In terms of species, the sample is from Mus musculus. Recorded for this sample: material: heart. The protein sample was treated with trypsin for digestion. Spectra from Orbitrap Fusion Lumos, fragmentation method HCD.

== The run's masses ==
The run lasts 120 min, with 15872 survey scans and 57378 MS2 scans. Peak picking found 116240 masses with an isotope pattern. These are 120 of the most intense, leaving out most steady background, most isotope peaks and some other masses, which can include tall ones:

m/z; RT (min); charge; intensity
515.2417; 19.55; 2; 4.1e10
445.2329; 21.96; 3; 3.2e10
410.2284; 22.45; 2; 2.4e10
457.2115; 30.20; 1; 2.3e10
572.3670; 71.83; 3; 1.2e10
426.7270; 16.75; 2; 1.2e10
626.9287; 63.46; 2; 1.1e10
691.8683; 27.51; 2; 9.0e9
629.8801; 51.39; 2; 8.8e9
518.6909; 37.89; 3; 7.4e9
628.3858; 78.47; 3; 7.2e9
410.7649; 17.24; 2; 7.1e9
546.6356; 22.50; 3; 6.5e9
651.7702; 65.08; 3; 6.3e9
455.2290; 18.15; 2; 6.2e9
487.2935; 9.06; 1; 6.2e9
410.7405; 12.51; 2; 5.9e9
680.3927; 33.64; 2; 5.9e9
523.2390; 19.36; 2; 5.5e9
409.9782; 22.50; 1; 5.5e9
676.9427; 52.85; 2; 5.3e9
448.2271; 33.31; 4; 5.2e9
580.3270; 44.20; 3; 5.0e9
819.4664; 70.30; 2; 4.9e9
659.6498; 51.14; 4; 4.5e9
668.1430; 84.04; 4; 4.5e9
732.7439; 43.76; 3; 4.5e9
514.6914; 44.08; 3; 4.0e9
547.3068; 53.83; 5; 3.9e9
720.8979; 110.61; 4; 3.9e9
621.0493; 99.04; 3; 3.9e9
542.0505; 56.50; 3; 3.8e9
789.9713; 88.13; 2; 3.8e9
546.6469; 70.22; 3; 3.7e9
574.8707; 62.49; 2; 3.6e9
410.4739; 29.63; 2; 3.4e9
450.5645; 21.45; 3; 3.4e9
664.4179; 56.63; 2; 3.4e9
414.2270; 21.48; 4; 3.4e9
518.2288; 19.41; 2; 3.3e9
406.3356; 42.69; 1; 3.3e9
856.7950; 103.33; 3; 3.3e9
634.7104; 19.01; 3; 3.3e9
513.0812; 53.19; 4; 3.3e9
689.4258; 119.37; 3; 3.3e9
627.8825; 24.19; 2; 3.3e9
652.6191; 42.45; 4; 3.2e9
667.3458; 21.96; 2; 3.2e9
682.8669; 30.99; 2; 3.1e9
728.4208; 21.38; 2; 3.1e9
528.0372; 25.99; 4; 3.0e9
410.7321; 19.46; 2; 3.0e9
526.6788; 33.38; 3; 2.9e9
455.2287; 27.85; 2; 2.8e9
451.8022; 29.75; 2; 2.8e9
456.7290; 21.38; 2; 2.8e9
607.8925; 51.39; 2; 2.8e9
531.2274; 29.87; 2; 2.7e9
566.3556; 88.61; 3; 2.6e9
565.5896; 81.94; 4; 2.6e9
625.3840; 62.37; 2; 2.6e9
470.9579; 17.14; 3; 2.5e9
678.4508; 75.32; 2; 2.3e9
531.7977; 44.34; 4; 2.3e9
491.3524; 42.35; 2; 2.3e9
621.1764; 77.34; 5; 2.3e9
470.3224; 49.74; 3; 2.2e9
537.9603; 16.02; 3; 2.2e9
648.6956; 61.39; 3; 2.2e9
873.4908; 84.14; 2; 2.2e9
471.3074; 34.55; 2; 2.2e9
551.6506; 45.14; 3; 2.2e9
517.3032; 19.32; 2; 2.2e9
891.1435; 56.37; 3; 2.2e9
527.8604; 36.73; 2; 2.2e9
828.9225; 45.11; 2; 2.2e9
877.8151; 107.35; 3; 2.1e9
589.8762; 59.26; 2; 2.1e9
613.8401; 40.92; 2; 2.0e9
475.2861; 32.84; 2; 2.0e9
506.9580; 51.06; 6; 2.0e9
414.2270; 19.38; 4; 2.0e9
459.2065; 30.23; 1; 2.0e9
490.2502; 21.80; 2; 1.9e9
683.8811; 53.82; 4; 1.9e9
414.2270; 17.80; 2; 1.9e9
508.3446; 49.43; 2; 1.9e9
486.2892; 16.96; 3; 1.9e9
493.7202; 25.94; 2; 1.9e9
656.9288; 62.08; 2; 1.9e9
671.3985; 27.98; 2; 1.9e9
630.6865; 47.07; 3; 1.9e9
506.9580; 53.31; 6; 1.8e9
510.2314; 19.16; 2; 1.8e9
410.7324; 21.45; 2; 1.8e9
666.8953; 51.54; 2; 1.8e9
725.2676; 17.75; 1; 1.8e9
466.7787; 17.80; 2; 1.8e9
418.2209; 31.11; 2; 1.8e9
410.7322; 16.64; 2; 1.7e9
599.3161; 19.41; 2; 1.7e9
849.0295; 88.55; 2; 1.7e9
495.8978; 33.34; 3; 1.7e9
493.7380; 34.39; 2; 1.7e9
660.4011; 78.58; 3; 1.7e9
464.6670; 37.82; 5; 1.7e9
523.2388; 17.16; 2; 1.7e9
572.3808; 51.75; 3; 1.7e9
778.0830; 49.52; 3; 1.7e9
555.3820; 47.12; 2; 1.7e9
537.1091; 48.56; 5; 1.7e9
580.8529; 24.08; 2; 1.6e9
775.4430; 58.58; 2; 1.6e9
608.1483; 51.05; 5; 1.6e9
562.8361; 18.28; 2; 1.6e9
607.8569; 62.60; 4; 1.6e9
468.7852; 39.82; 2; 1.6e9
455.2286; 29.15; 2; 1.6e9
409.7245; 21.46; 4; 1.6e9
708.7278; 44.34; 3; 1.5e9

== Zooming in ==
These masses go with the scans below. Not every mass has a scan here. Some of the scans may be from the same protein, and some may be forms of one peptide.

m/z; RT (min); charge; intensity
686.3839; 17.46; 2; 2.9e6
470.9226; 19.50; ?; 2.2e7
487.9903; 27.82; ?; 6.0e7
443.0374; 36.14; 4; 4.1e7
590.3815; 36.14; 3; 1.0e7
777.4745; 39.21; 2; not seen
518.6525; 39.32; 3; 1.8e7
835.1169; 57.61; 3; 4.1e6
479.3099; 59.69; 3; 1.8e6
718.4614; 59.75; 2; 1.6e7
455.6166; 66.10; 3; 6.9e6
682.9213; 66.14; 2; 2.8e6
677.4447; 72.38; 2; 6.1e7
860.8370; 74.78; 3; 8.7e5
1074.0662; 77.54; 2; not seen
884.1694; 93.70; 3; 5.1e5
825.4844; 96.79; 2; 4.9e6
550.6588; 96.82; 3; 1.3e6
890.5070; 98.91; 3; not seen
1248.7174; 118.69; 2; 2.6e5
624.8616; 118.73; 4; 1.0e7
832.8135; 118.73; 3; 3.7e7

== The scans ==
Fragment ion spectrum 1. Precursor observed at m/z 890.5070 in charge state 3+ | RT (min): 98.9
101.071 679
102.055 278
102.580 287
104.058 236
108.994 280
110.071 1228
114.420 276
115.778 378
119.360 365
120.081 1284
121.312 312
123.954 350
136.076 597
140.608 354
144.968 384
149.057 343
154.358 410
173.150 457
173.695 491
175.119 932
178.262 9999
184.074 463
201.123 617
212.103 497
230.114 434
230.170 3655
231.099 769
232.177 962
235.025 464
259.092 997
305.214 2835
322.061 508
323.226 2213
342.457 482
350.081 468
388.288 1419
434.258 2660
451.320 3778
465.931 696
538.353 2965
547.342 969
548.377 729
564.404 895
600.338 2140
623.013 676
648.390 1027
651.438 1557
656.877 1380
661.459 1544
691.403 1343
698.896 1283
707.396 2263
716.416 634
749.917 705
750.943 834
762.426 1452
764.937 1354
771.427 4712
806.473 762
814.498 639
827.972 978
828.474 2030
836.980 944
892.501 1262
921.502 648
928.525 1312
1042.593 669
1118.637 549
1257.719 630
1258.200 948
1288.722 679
Possible identities:
- (tmtpro)-EITWK(tmtpro)DFVNNYLSK(tmtpro) (confidence 99%)
From: Mitochondrial inner membrane m-AAA protease component AFG3L2 (Afg3l2, Q8JZQ2)
Fragment annotation: 102.06 = E immonium, 120.08 = F immonium, 136.08 = Y immonium, 305.21 = intact tag, 434.26 = b1, 451.32 = y1, 538.35 = y2, 547.34 = b2, 648.39 = b3, 651.44 = y3, 691.40 = b6++, 764.94 = b7++, 814.50 = y4, 1042.59 = y6, 1118.64 = y13++, 1288.72 = y8

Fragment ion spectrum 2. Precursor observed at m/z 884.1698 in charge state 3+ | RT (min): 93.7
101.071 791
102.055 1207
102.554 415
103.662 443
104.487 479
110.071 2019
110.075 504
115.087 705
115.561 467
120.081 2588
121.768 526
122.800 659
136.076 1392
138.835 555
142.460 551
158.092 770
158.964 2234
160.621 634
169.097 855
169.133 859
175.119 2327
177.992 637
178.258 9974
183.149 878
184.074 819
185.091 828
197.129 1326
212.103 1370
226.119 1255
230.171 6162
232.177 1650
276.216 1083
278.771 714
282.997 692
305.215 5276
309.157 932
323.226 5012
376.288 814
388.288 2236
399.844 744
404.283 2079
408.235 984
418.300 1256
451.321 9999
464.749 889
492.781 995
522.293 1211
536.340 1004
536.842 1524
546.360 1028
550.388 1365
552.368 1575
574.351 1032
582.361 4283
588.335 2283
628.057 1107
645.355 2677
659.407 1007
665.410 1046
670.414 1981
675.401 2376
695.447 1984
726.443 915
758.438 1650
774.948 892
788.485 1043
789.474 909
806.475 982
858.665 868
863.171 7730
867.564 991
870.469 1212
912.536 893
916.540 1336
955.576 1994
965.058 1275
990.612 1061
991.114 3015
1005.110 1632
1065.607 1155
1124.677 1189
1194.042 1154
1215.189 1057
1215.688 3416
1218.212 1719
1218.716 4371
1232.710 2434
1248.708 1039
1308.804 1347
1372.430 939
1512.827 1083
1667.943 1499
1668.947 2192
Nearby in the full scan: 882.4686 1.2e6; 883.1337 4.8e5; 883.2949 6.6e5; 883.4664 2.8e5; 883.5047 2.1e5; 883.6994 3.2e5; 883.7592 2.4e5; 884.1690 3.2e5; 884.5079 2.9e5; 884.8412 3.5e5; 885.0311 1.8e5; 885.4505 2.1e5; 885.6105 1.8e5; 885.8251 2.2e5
Possible identities: no reliable match

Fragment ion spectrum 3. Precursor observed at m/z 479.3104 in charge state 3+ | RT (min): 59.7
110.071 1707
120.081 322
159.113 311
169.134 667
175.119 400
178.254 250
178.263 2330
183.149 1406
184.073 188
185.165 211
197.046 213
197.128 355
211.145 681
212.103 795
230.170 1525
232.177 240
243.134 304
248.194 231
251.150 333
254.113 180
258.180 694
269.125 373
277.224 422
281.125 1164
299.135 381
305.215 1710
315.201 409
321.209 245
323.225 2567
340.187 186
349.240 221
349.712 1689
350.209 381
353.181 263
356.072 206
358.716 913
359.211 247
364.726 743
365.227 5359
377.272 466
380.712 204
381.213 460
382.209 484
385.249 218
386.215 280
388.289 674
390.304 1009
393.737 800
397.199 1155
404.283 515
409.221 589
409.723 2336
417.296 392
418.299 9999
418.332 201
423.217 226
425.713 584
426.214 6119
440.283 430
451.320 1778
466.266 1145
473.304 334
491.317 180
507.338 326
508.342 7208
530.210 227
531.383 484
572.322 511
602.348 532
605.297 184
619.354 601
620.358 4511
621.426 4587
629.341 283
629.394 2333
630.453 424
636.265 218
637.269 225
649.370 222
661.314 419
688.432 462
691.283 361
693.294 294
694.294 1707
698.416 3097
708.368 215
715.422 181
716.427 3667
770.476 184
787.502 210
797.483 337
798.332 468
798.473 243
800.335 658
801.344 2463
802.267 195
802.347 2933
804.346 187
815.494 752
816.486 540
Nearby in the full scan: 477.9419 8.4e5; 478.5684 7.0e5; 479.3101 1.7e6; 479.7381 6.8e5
Possible identities:
- (tmtpro)-LPNSVLGK(tmtpro) (confidence 99%)
From: EH domain-containing protein 4 (Ehd4, Q9EQP2) (or a close relative)
Fragment annotation: 281.13 = internal PNS-H2O, 299.14 = internal PNS, 305.22 = intact tag, 390.30 = a1, 418.30 = b1, 451.32 = y1, 473.30 = prec-H2O+++, 491.32 = y2-NH3, 508.34 = y2, 621.43 = y3, 629.39 = b3, 688.43 = a4, 698.42 = b4-H2O, 716.43 = b4, 787.50 = a5, 797.48 = b5-H2O, 798.47 = b5-NH3, 815.49 = b5

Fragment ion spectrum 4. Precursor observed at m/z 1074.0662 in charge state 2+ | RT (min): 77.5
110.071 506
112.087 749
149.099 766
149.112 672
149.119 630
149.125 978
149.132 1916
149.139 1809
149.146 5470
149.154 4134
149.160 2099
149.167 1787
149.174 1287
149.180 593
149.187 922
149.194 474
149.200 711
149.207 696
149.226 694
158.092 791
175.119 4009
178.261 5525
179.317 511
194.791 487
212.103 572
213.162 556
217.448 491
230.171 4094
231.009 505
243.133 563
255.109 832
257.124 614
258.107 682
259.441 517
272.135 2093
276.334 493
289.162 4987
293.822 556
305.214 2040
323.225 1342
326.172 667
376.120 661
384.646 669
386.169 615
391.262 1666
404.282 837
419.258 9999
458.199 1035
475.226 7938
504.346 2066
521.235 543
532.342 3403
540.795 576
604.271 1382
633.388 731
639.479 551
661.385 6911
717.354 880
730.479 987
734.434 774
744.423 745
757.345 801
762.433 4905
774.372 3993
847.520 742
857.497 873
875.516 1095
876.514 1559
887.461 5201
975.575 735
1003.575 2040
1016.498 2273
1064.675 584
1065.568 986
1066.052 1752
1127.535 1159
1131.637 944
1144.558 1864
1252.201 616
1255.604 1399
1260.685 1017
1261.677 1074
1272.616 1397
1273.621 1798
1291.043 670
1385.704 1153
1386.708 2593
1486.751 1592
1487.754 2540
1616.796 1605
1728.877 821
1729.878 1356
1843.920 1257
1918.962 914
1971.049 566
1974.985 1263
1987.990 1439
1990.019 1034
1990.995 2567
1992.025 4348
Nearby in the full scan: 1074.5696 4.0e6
Possible identities:
- (tmtpro)-NLETLQQELGIEGENR (confidence 99%)
From: Mitochondrial inner membrane m-AAA protease component AFG3L2 (Afg3l2, Q8JZQ2)
Fragment annotation: 112.09 = R-NH3 immonium, 158.09 = y1-NH3, 175.12 = y1, 243.13 = internal LE, 257.12 = internal QQ, 258.11 = internal QE, 272.14 = y2-NH3, 289.16 = y2, 305.21 = intact tag, 386.17 = internal QQE, 391.26 = a1, 419.26 = b1, 458.20 = y4-NH3, 475.23 = y4, 504.35 = a2, 532.34 = b2, 604.27 = y5, 633.39 = a3, 661.39 = b3, 717.35 = y6, 734.43 = a4, 744.42 = b4-H2O, 757.35 = y7-NH3, 762.43 = b4, 774.37 = y7, 847.52 = a5, 875.52 = b5, 887.46 = y8, 975.58 = a6, 1003.58 = b6, 1016.50 = y9, 1127.54 = y10-NH3, 1131.64 = b7, 1144.56 = y10, 1255.60 = y11-NH3, 1260.69 = b8, 1261.68 = b8 isotope, 1272.62 = y11, 1273.62 = y11 isotope, 1385.70 = y12, 1486.75 = y13, 1487.75 = y13 isotope, 1728.88 = y15, 1729.88 = y15 isotope

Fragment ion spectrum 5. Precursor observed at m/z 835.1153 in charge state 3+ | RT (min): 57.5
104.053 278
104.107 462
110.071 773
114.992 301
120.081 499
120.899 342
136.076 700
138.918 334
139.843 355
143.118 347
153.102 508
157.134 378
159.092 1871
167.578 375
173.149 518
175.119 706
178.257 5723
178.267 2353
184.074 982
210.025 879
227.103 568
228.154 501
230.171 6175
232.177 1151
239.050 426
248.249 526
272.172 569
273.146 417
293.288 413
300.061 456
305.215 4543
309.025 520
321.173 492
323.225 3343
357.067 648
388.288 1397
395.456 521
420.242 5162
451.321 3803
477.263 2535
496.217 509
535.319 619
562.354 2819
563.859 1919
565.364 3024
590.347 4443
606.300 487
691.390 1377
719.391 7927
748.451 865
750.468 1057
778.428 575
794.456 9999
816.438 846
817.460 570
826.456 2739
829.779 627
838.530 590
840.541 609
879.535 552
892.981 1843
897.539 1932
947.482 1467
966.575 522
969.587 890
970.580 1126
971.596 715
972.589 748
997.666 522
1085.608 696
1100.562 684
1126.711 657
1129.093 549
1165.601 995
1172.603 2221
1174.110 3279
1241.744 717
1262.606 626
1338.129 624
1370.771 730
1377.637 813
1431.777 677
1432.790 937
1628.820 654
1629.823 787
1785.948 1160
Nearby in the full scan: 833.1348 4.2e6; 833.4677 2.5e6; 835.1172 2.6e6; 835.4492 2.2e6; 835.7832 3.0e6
Possible identities:
- (tmtpro)-DGIEPMWEDEK(tmtpro)NK(tmtpro) (confidence 99%)
From: Eukaryotic translation initiation factor 4E (Eif4e, P63073)
Fragment annotation: 104.05 = M immonium, 159.09 = W immonium, 305.22 = intact tag, 420.24 = b1, 451.32 = y1, 477.26 = b2, 562.35 = a3, 563.86 = y4++, 565.36 = y2, 590.35 = b3, 719.39 = b4, 816.44 = b5, 892.98 = y9++, 947.48 = b6, 997.67 = y3, 1126.71 = y4, 1241.74 = y5, 1262.61 = b8, 1370.77 = y6, 1377.64 = b9

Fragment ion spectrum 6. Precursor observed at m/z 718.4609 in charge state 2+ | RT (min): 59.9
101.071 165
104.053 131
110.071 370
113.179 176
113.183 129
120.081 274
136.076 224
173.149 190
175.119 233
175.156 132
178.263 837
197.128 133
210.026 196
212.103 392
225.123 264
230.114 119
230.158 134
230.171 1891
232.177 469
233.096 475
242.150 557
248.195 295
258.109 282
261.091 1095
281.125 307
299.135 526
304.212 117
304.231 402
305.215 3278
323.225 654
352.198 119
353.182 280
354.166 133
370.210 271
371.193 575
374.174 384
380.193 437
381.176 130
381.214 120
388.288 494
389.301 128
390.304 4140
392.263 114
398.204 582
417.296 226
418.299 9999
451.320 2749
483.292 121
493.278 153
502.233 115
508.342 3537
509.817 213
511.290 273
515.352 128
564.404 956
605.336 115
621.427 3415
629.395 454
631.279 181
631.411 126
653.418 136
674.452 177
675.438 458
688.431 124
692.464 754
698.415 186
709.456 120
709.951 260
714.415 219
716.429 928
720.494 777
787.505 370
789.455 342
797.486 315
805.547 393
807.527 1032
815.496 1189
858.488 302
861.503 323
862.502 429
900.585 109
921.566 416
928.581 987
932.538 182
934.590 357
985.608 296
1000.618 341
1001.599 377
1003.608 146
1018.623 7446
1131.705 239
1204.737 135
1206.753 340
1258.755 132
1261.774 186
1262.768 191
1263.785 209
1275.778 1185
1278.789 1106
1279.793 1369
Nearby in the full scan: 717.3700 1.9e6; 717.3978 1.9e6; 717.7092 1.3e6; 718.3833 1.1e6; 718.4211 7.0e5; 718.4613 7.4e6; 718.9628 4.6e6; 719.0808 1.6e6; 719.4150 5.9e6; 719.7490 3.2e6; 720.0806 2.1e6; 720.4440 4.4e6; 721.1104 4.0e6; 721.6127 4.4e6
Same neutral mass as scan 3, in a different charge state and at about the same time. The peaks in common include that scan's b1, b3, b4, b5, y1, y2 and y3.
Possible identities:
- (tmtpro)-LPNSVLGK(tmtpro) (confidence 99%)
From: EH domain-containing protein 4 (Ehd4, Q9EQP2) (or a close relative)
Fragment annotation: 212.10 = internal PN, 281.13 = internal PNS-H2O, 299.14 = internal PNS, 305.22 = intact tag, 390.30 = a1, 398.20 = internal PNSV, 418.30 = b1, 451.32 = y1, 508.34 = y2, 509.82 = y7++, 511.29 = internal PNSVL, 515.35 = b2, 621.43 = y3, 629.40 = b3, 688.43 = a4, 698.42 = b4-H2O, 709.46 = prec-H2O++, 709.95 = prec-NH3++, 716.43 = b4, 720.49 = y4, 787.51 = a5, 797.49 = b5-H2O, 807.53 = y5, 815.50 = b5, 900.59 = a6, 921.57 = y6, 928.58 = b6, 985.61 = b7, 1000.62 = y7-H2O, 1001.60 = y7-NH3, 1018.62 = y7

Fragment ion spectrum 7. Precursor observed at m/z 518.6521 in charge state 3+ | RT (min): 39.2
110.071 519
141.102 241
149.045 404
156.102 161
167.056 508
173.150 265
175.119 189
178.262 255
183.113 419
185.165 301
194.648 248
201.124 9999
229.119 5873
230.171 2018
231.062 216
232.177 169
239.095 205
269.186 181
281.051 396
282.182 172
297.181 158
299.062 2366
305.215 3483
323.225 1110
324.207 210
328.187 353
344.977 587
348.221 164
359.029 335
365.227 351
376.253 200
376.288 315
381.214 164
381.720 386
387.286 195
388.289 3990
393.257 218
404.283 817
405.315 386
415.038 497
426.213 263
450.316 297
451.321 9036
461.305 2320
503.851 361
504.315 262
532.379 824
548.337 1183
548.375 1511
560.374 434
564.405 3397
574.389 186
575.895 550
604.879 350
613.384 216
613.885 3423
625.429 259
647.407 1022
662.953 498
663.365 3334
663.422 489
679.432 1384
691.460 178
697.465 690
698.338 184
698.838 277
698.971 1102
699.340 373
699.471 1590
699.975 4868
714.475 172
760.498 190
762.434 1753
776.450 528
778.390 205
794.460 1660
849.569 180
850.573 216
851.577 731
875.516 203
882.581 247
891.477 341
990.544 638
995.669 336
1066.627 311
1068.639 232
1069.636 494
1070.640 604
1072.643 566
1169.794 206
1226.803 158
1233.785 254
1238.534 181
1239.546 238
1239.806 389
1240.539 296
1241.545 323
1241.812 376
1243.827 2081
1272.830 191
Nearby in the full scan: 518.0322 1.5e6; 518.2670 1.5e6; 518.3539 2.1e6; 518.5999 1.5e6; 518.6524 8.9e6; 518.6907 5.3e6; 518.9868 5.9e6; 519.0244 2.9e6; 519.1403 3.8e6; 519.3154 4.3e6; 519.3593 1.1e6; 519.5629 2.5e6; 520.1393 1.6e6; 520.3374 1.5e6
Possible identities:
- DLVK(tmtpro)DDIK(tmtpro) (confidence 99%)
From: Pyruvate dehydrogenase protein X component, mitochondrial (Pdhx, Q8BKZ9)
Fragment annotation: 201.12 = a2, 229.12 = b2, 305.22 = intact tag, 328.19 = b3, 451.32 = y1, 564.41 = y2, 604.88 = y5-H2O++, 613.89 = y5++, 647.41 = internal VK(tmtpro)D, 663.37 = internal K(tmtpro)DD, 663.42 = y6++, 679.43 = y3, 760.50 = b4, 762.43 = internal VK(tmtpro)DD, 776.45 = y4-H2O, 794.46 = y4, 875.52 = b5, 990.54 = b6

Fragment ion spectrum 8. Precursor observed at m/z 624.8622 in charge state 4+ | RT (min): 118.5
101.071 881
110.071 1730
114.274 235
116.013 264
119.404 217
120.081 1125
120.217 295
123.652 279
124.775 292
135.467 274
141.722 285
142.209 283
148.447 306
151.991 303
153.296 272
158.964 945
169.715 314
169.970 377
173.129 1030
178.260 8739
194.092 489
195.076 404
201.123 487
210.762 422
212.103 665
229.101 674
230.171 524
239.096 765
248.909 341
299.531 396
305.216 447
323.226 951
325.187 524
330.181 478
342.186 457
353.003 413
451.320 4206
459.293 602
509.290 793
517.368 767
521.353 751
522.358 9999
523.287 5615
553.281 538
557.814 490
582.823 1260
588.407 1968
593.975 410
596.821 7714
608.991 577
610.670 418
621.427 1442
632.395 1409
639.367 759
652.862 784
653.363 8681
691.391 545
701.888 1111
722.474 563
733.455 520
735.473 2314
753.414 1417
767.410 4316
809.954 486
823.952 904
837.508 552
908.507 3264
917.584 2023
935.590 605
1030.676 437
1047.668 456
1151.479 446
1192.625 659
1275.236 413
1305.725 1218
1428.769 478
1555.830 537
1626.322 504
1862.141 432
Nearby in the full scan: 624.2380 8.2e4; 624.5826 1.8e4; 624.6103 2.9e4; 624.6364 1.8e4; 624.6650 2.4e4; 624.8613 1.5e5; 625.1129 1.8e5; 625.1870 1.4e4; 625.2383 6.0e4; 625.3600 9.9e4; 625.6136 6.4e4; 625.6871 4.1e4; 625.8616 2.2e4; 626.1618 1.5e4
Possible identities:
- (tmtpro)-VLDFEHFLPMLQTVAK(tmtpro) (confidence 99%)
From: Myosin light polypeptide 6 (Myl6, Q60605)
Fragment annotation: 101.07 = Q immonium, 110.07 = H immonium, 120.08 = F immonium, 173.13 = internal TV-CO, 201.12 = internal TV, 229.10 = internal PM, 305.22 = intact tag, 342.19 = internal LPM, 451.32 = y1, 517.37 = b2, 522.36 = y2, 523.29 = b6++, 596.82 = b7++, 621.43 = y3, 632.40 = b3, 653.36 = b8++, 701.89 = b9++, 722.47 = y4, 767.41 = b10++, 823.95 = b11++, 908.51 = b5, 1192.63 = b7, 1305.73 = b8

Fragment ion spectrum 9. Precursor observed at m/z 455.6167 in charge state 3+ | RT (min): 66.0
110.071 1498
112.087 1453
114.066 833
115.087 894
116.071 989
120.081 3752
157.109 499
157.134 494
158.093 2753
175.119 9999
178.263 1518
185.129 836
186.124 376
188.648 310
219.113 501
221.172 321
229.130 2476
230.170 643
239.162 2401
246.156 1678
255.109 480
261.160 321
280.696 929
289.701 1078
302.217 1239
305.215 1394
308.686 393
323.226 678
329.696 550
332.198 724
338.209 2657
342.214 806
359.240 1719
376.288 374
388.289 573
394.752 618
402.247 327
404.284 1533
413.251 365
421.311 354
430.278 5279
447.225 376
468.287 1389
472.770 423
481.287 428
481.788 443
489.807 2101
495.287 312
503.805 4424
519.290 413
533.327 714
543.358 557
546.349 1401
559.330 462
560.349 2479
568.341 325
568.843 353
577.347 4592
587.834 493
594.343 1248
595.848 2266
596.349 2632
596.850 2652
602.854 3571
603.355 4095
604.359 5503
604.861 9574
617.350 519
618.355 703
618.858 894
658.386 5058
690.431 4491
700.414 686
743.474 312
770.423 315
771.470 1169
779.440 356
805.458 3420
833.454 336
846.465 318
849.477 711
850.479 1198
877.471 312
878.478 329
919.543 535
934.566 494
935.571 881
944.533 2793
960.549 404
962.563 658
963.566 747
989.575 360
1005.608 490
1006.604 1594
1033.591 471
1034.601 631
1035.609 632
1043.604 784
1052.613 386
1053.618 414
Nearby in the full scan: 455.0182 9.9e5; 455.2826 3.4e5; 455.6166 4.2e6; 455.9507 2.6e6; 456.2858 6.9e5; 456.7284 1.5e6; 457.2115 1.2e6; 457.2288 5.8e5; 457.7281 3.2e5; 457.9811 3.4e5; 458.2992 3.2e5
Possible identities:
- (tmtpro)-VRDLFALAR (confidence 99%)
From: Mitochondrial inner membrane m-AAA protease component AFG3L2 (Afg3l2, Q8JZQ2)
Fragment annotation: 112.09 = R-NH3 immonium, 120.08 = F immonium, 157.11 = y1-H2O, 157.13 = internal AL-CO, 158.09 = y1-NH3, 175.12 = y1, 185.13 = internal AL, 219.11 = internal FA, 229.13 = y2-NH3, 246.16 = y2, 261.16 = internal LF, 280.70 = b2++, 305.22 = intact tag, 329.70 = b3-NH3++, 332.20 = internal LFA, 338.21 = b3++, 342.21 = y3-NH3, 359.24 = y3, 376.29 = a1, 394.75 = b4++, 404.28 = b1, 413.25 = y4-NH3, 430.28 = y4, 447.23 = internal DLFA, 468.29 = b5++, 472.77 = y8-NH3++, 481.29 = y8++, 481.79 = y8++ isotope, 495.29 = b6-NH3++, 503.81 = b6++, 543.36 = b2-NH3, 560.35 = b7++, 577.35 = y5, 658.39 = b3-NH3, 690.43 = y6, 771.47 = b4-NH3, 805.46 = y7, 935.57 = b5, 944.53 = y8-NH3, 989.58 = b6-NH3, 1006.60 = b6

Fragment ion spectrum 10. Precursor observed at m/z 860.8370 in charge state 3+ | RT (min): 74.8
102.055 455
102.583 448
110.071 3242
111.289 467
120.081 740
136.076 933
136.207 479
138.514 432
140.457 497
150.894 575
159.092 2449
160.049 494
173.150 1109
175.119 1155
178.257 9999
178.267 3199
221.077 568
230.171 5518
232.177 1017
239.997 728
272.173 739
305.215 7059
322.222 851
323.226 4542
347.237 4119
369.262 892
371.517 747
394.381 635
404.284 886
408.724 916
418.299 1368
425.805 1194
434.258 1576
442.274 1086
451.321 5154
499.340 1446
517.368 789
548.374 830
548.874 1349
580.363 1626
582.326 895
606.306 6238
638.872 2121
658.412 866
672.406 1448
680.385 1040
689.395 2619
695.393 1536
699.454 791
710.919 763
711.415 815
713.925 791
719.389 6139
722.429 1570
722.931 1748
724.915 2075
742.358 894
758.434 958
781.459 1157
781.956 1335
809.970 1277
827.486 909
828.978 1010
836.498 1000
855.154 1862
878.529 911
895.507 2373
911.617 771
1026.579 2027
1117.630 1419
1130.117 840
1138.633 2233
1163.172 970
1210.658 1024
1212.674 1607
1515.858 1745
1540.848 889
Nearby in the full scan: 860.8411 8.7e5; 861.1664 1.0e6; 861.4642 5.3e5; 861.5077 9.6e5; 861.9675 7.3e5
Possible identities:
- (tmtpro)-K(tmtpro)LFVSC(cam)TIQSIDEK(tmtpro) (confidence 99%)
From: Acyl-coenzyme A thioesterase THEM4 (Them4, Q3UUI3)
Fragment annotation: 102.06 = E immonium, 120.08 = F immonium, 305.22 = intact tag, 369.26 = b1++, 425.81 = b2++, 451.32 = y1, 499.34 = b3++, 548.87 = b4++, 580.36 = y2, 672.41 = b6++, 695.39 = y3, 713.93 = b7-H2O++, 722.93 = b7++, 855.15 = prec-NH3+++, 895.51 = y5

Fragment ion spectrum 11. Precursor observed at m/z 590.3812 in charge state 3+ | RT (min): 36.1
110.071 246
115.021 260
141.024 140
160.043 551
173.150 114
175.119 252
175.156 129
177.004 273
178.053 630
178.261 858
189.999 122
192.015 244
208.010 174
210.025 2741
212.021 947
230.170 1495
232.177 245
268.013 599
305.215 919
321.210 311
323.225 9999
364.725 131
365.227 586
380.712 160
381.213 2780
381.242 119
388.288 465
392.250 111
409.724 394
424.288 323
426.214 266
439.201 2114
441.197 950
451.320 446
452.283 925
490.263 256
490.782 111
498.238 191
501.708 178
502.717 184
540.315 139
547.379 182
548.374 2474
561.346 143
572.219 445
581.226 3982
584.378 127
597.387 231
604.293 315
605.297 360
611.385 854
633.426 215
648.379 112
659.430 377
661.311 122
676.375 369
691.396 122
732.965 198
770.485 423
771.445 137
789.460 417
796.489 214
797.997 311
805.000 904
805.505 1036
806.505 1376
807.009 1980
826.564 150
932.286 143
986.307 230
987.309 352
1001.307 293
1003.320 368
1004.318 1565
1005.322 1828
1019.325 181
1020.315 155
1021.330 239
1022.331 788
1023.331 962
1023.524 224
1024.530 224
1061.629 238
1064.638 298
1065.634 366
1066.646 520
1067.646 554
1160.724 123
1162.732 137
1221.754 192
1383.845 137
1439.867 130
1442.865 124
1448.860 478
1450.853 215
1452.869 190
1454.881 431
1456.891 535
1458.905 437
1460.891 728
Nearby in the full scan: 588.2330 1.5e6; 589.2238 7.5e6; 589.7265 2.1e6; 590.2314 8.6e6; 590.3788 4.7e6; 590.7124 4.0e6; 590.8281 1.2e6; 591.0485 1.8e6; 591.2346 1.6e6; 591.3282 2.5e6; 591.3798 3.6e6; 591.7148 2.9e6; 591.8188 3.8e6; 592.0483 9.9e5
Possible identities:
- (tmtpro)-FHSLK(tmtpro)PK(tmtpro) (confidence 90%)
From: EH domain-containing protein 4 (Ehd4, Q9EQP2) (or a close relative)
Fragment annotation: 110.07 = H immonium, 305.22 = intact tag, 424.29 = a1, 451.32 = y1, 452.28 = b1, 547.38 = y4++, 548.37 = y2, 561.35 = a2, 584.38 = prec-H2O+++, 611.39 = b5++, 648.38 = a3, 659.43 = y6++, 676.38 = b3, 771.45 = b4-H2O, 789.46 = b4, 1221.75 = b5

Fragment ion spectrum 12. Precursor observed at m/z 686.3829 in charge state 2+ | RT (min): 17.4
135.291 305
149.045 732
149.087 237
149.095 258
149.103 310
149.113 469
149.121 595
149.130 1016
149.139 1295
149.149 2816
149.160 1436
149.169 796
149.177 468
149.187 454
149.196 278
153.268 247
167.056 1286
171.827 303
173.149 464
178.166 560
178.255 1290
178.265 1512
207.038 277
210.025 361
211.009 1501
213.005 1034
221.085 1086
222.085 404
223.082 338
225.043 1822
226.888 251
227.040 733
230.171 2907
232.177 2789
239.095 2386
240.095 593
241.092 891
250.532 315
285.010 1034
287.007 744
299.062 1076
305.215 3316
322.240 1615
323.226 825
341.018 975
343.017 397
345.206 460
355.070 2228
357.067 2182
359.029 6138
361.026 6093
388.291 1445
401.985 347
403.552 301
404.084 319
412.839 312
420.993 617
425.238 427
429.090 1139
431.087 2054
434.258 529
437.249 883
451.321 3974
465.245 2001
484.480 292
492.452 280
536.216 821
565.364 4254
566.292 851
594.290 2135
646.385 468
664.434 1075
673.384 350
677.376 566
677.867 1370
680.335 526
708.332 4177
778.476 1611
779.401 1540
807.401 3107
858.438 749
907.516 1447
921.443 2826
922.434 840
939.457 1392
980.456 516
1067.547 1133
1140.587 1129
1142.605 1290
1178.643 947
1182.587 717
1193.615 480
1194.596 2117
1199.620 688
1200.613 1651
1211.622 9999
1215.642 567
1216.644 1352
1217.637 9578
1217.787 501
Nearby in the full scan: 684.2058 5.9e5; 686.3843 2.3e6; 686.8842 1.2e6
Possible identities: none found

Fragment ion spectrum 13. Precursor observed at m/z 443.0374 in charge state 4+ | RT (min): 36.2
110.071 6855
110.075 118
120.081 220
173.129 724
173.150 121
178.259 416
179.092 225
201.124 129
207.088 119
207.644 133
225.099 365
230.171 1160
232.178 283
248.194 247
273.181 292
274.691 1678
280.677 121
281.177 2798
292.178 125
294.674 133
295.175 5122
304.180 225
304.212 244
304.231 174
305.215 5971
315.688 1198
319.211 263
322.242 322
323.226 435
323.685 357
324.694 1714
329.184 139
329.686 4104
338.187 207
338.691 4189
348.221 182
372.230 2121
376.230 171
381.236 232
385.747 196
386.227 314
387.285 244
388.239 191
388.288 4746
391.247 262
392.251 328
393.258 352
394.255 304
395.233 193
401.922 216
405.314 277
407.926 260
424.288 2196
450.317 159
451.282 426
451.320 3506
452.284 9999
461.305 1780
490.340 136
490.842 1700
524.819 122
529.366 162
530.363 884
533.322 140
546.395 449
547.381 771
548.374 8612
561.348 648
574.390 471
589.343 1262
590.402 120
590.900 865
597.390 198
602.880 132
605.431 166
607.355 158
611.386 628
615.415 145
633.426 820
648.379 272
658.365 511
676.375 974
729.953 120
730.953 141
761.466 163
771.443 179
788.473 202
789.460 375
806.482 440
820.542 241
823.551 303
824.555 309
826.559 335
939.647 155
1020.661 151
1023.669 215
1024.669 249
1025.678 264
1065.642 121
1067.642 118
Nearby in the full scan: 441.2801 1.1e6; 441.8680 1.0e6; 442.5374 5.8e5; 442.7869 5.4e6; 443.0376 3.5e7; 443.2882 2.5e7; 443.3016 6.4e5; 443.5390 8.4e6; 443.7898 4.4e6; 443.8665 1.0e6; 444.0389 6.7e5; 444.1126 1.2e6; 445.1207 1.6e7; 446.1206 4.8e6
Same neutral mass as scan 11, at another charge and at about the same time. Shared peaks include that scan's b1, b3, b4, b5++, y1, y2 and y4++.
Possible identities:
- (tmtpro)-FHSLK(tmtpro)PK(tmtpro) (confidence 99%)
From: EH domain-containing protein 4 (Ehd4, Q9EQP2) (or a close relative)
Fragment annotation: 110.07 = H immonium, 120.08 = F immonium, 173.13 = internal SL-CO, 201.12 = internal SL, 207.09 = internal HS-H2O, 225.10 = internal HS, 274.69 = y2++, 295.18 = b2++, 305.22 = intact tag, 329.69 = b3-H2O++, 338.69 = b3++, 386.23 = b4-H2O++, 395.23 = b4++, 407.93 = b5+++, 424.29 = a1, 451.32 = y1, 452.28 = b1, 490.84 = y3++, 530.36 = y2-H2O, 546.40 = internal LK(tmtpro), 547.38 = y4++, 548.37 = y2, 561.35 = a2, 589.34 = b2, 590.90 = y5++, 611.39 = b5++, 615.42 = internal SLK(tmtpro)-H2O, 633.43 = internal SLK(tmtpro), 648.38 = a3, 658.37 = b3-H2O, 676.38 = b3, 761.47 = a4, 771.44 = b4-H2O, 789.46 = b4

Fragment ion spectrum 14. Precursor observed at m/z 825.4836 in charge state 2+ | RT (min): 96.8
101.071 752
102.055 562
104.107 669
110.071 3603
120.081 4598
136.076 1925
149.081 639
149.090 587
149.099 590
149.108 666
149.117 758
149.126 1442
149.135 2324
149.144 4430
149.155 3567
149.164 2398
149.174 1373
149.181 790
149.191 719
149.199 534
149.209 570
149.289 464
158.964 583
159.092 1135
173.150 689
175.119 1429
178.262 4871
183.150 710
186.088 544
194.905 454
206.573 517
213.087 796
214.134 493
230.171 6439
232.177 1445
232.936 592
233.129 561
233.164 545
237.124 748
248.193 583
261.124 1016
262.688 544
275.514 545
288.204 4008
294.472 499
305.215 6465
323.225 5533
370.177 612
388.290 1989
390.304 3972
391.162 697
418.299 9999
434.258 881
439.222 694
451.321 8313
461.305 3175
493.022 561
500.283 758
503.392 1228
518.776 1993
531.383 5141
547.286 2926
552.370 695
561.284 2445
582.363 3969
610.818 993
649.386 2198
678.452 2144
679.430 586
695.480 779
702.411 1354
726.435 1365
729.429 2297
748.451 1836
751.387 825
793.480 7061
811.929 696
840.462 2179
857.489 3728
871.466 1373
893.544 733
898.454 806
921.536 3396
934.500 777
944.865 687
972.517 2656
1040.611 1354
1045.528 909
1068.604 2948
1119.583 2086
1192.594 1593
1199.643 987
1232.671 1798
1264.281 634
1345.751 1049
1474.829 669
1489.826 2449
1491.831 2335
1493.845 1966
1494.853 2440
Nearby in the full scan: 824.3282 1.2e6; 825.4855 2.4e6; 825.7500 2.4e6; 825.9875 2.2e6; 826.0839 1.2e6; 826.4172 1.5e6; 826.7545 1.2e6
Possible identities:
- (tmtpro)-LLFDQFMK(tmtpro) (confidence 99%)
From: Acyl-coenzyme A thioesterase THEM4 (Them4, Q3UUI3)
Fragment annotation: 101.07 = Q immonium, 120.08 = F immonium, 305.22 = intact tag, 390.30 = a1, 391.16 = internal FDQ, 418.30 = b1, 451.32 = y1, 503.39 = a2, 531.38 = b2, 582.36 = y2, 678.45 = b3, 729.43 = y3, 793.48 = b4, 840.46 = y4-NH3, 857.49 = y4, 893.54 = a5, 921.54 = b5, 972.52 = y5, 1040.61 = a6, 1068.60 = b6, 1119.58 = y6, 1199.64 = b7, 1232.67 = y7

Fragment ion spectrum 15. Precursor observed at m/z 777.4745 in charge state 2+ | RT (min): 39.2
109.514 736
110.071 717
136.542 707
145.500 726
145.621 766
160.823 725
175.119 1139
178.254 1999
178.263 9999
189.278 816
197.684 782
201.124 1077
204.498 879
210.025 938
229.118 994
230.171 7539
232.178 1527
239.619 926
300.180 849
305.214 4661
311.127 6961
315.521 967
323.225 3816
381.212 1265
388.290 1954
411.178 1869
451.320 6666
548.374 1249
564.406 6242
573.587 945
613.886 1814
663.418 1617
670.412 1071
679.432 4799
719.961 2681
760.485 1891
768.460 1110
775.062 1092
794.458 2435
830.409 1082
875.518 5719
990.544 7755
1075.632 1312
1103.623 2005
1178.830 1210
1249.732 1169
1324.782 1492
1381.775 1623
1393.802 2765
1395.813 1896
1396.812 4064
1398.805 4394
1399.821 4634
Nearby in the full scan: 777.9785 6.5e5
Same neutral mass as scan 7, in a different charge state and at about the same time. The peaks in common include that scan's b5, b6, y1, y2, y3, y4, y5++ and y6++.
Possible identities:
- DLVK(tmtpro)DDIK(tmtpro) (confidence 99%)
From: Pyruvate dehydrogenase protein X component, mitochondrial (Pdhx, Q8BKZ9)
Fragment annotation: 201.12 = a2, 229.12 = b2, 305.21 = intact tag, 451.32 = y1, 564.41 = y2, 613.89 = y5++, 663.42 = y6++, 679.43 = y3, 719.96 = y7++, 760.49 = b4, 794.46 = y4, 875.52 = b5, 990.54 = b6, 1075.63 = a7, 1103.62 = b7

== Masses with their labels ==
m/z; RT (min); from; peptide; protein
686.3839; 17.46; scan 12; no label; -
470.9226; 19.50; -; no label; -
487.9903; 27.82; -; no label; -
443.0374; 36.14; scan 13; (tmtpro)-FHSLK(tmtpro)PK(tmtpro); Ehd4 (or a close relative)
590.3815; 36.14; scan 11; (tmtpro)-FHSLK(tmtpro)PK(tmtpro); Ehd4 (or a close relative)
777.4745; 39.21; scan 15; DLVK(tmtpro)DDIK(tmtpro); Pdhx
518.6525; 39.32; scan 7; DLVK(tmtpro)DDIK(tmtpro); Pdhx
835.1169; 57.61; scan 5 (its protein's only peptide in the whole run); (tmtpro)-DGIEPMWEDEK(tmtpro)NK(tmtpro); Eif4e (rests on one peptide)
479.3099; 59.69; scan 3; (tmtpro)-LPNSVLGK(tmtpro); Ehd4 (or a close relative)
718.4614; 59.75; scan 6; (tmtpro)-LPNSVLGK(tmtpro); Ehd4 (or a close relative)
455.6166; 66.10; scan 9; (tmtpro)-VRDLFALAR; Afg3l2
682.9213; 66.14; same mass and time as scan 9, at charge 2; (tmtpro)-VRDLFALAR; Afg3l2
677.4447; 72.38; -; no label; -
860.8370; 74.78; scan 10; (tmtpro)-K(tmtpro)LFVSC(cam)TIQSIDEK(tmtpro); Them4
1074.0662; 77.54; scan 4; (tmtpro)-NLETLQQELGIEGENR; Afg3l2
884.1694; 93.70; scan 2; no label; -
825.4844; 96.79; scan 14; (tmtpro)-LLFDQFMK(tmtpro); Them4
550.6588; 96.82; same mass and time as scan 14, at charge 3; (tmtpro)-LLFDQFMK(tmtpro); Them4
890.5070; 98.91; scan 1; (tmtpro)-EITWK(tmtpro)DFVNNYLSK(tmtpro); Afg3l2
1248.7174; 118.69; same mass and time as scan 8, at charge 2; (tmtpro)-VLDFEHFLPMLQTVAK(tmtpro); Myl6
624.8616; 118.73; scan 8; (tmtpro)-VLDFEHFLPMLQTVAK(tmtpro); Myl6
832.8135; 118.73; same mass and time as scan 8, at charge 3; (tmtpro)-VLDFEHFLPMLQTVAK(tmtpro); Myl6

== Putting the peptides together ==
- Scans 1, 4 and 9: 3 peptides of Mitochondrial inner membrane m-AAA protease component AFG3L2 (Afg3l2, Q8JZQ2). These scans cover residues 168-181, 224-239 and 388-396 of its 802 residues.
- Scans 3, 6, 11 and 13: 2 peptides of EH domain-containing protein 4 (Ehd4, Q9EQP2). These scans cover residues 374-380 and 479-486 of its 541 residues. Each could also come from a close relative.
- Scans 10 and 14: 2 peptides of Acyl-coenzyme A thioesterase THEM4 (Them4, Q3UUI3). These scans cover residues 50-57 and 197-210 of its 230 residues.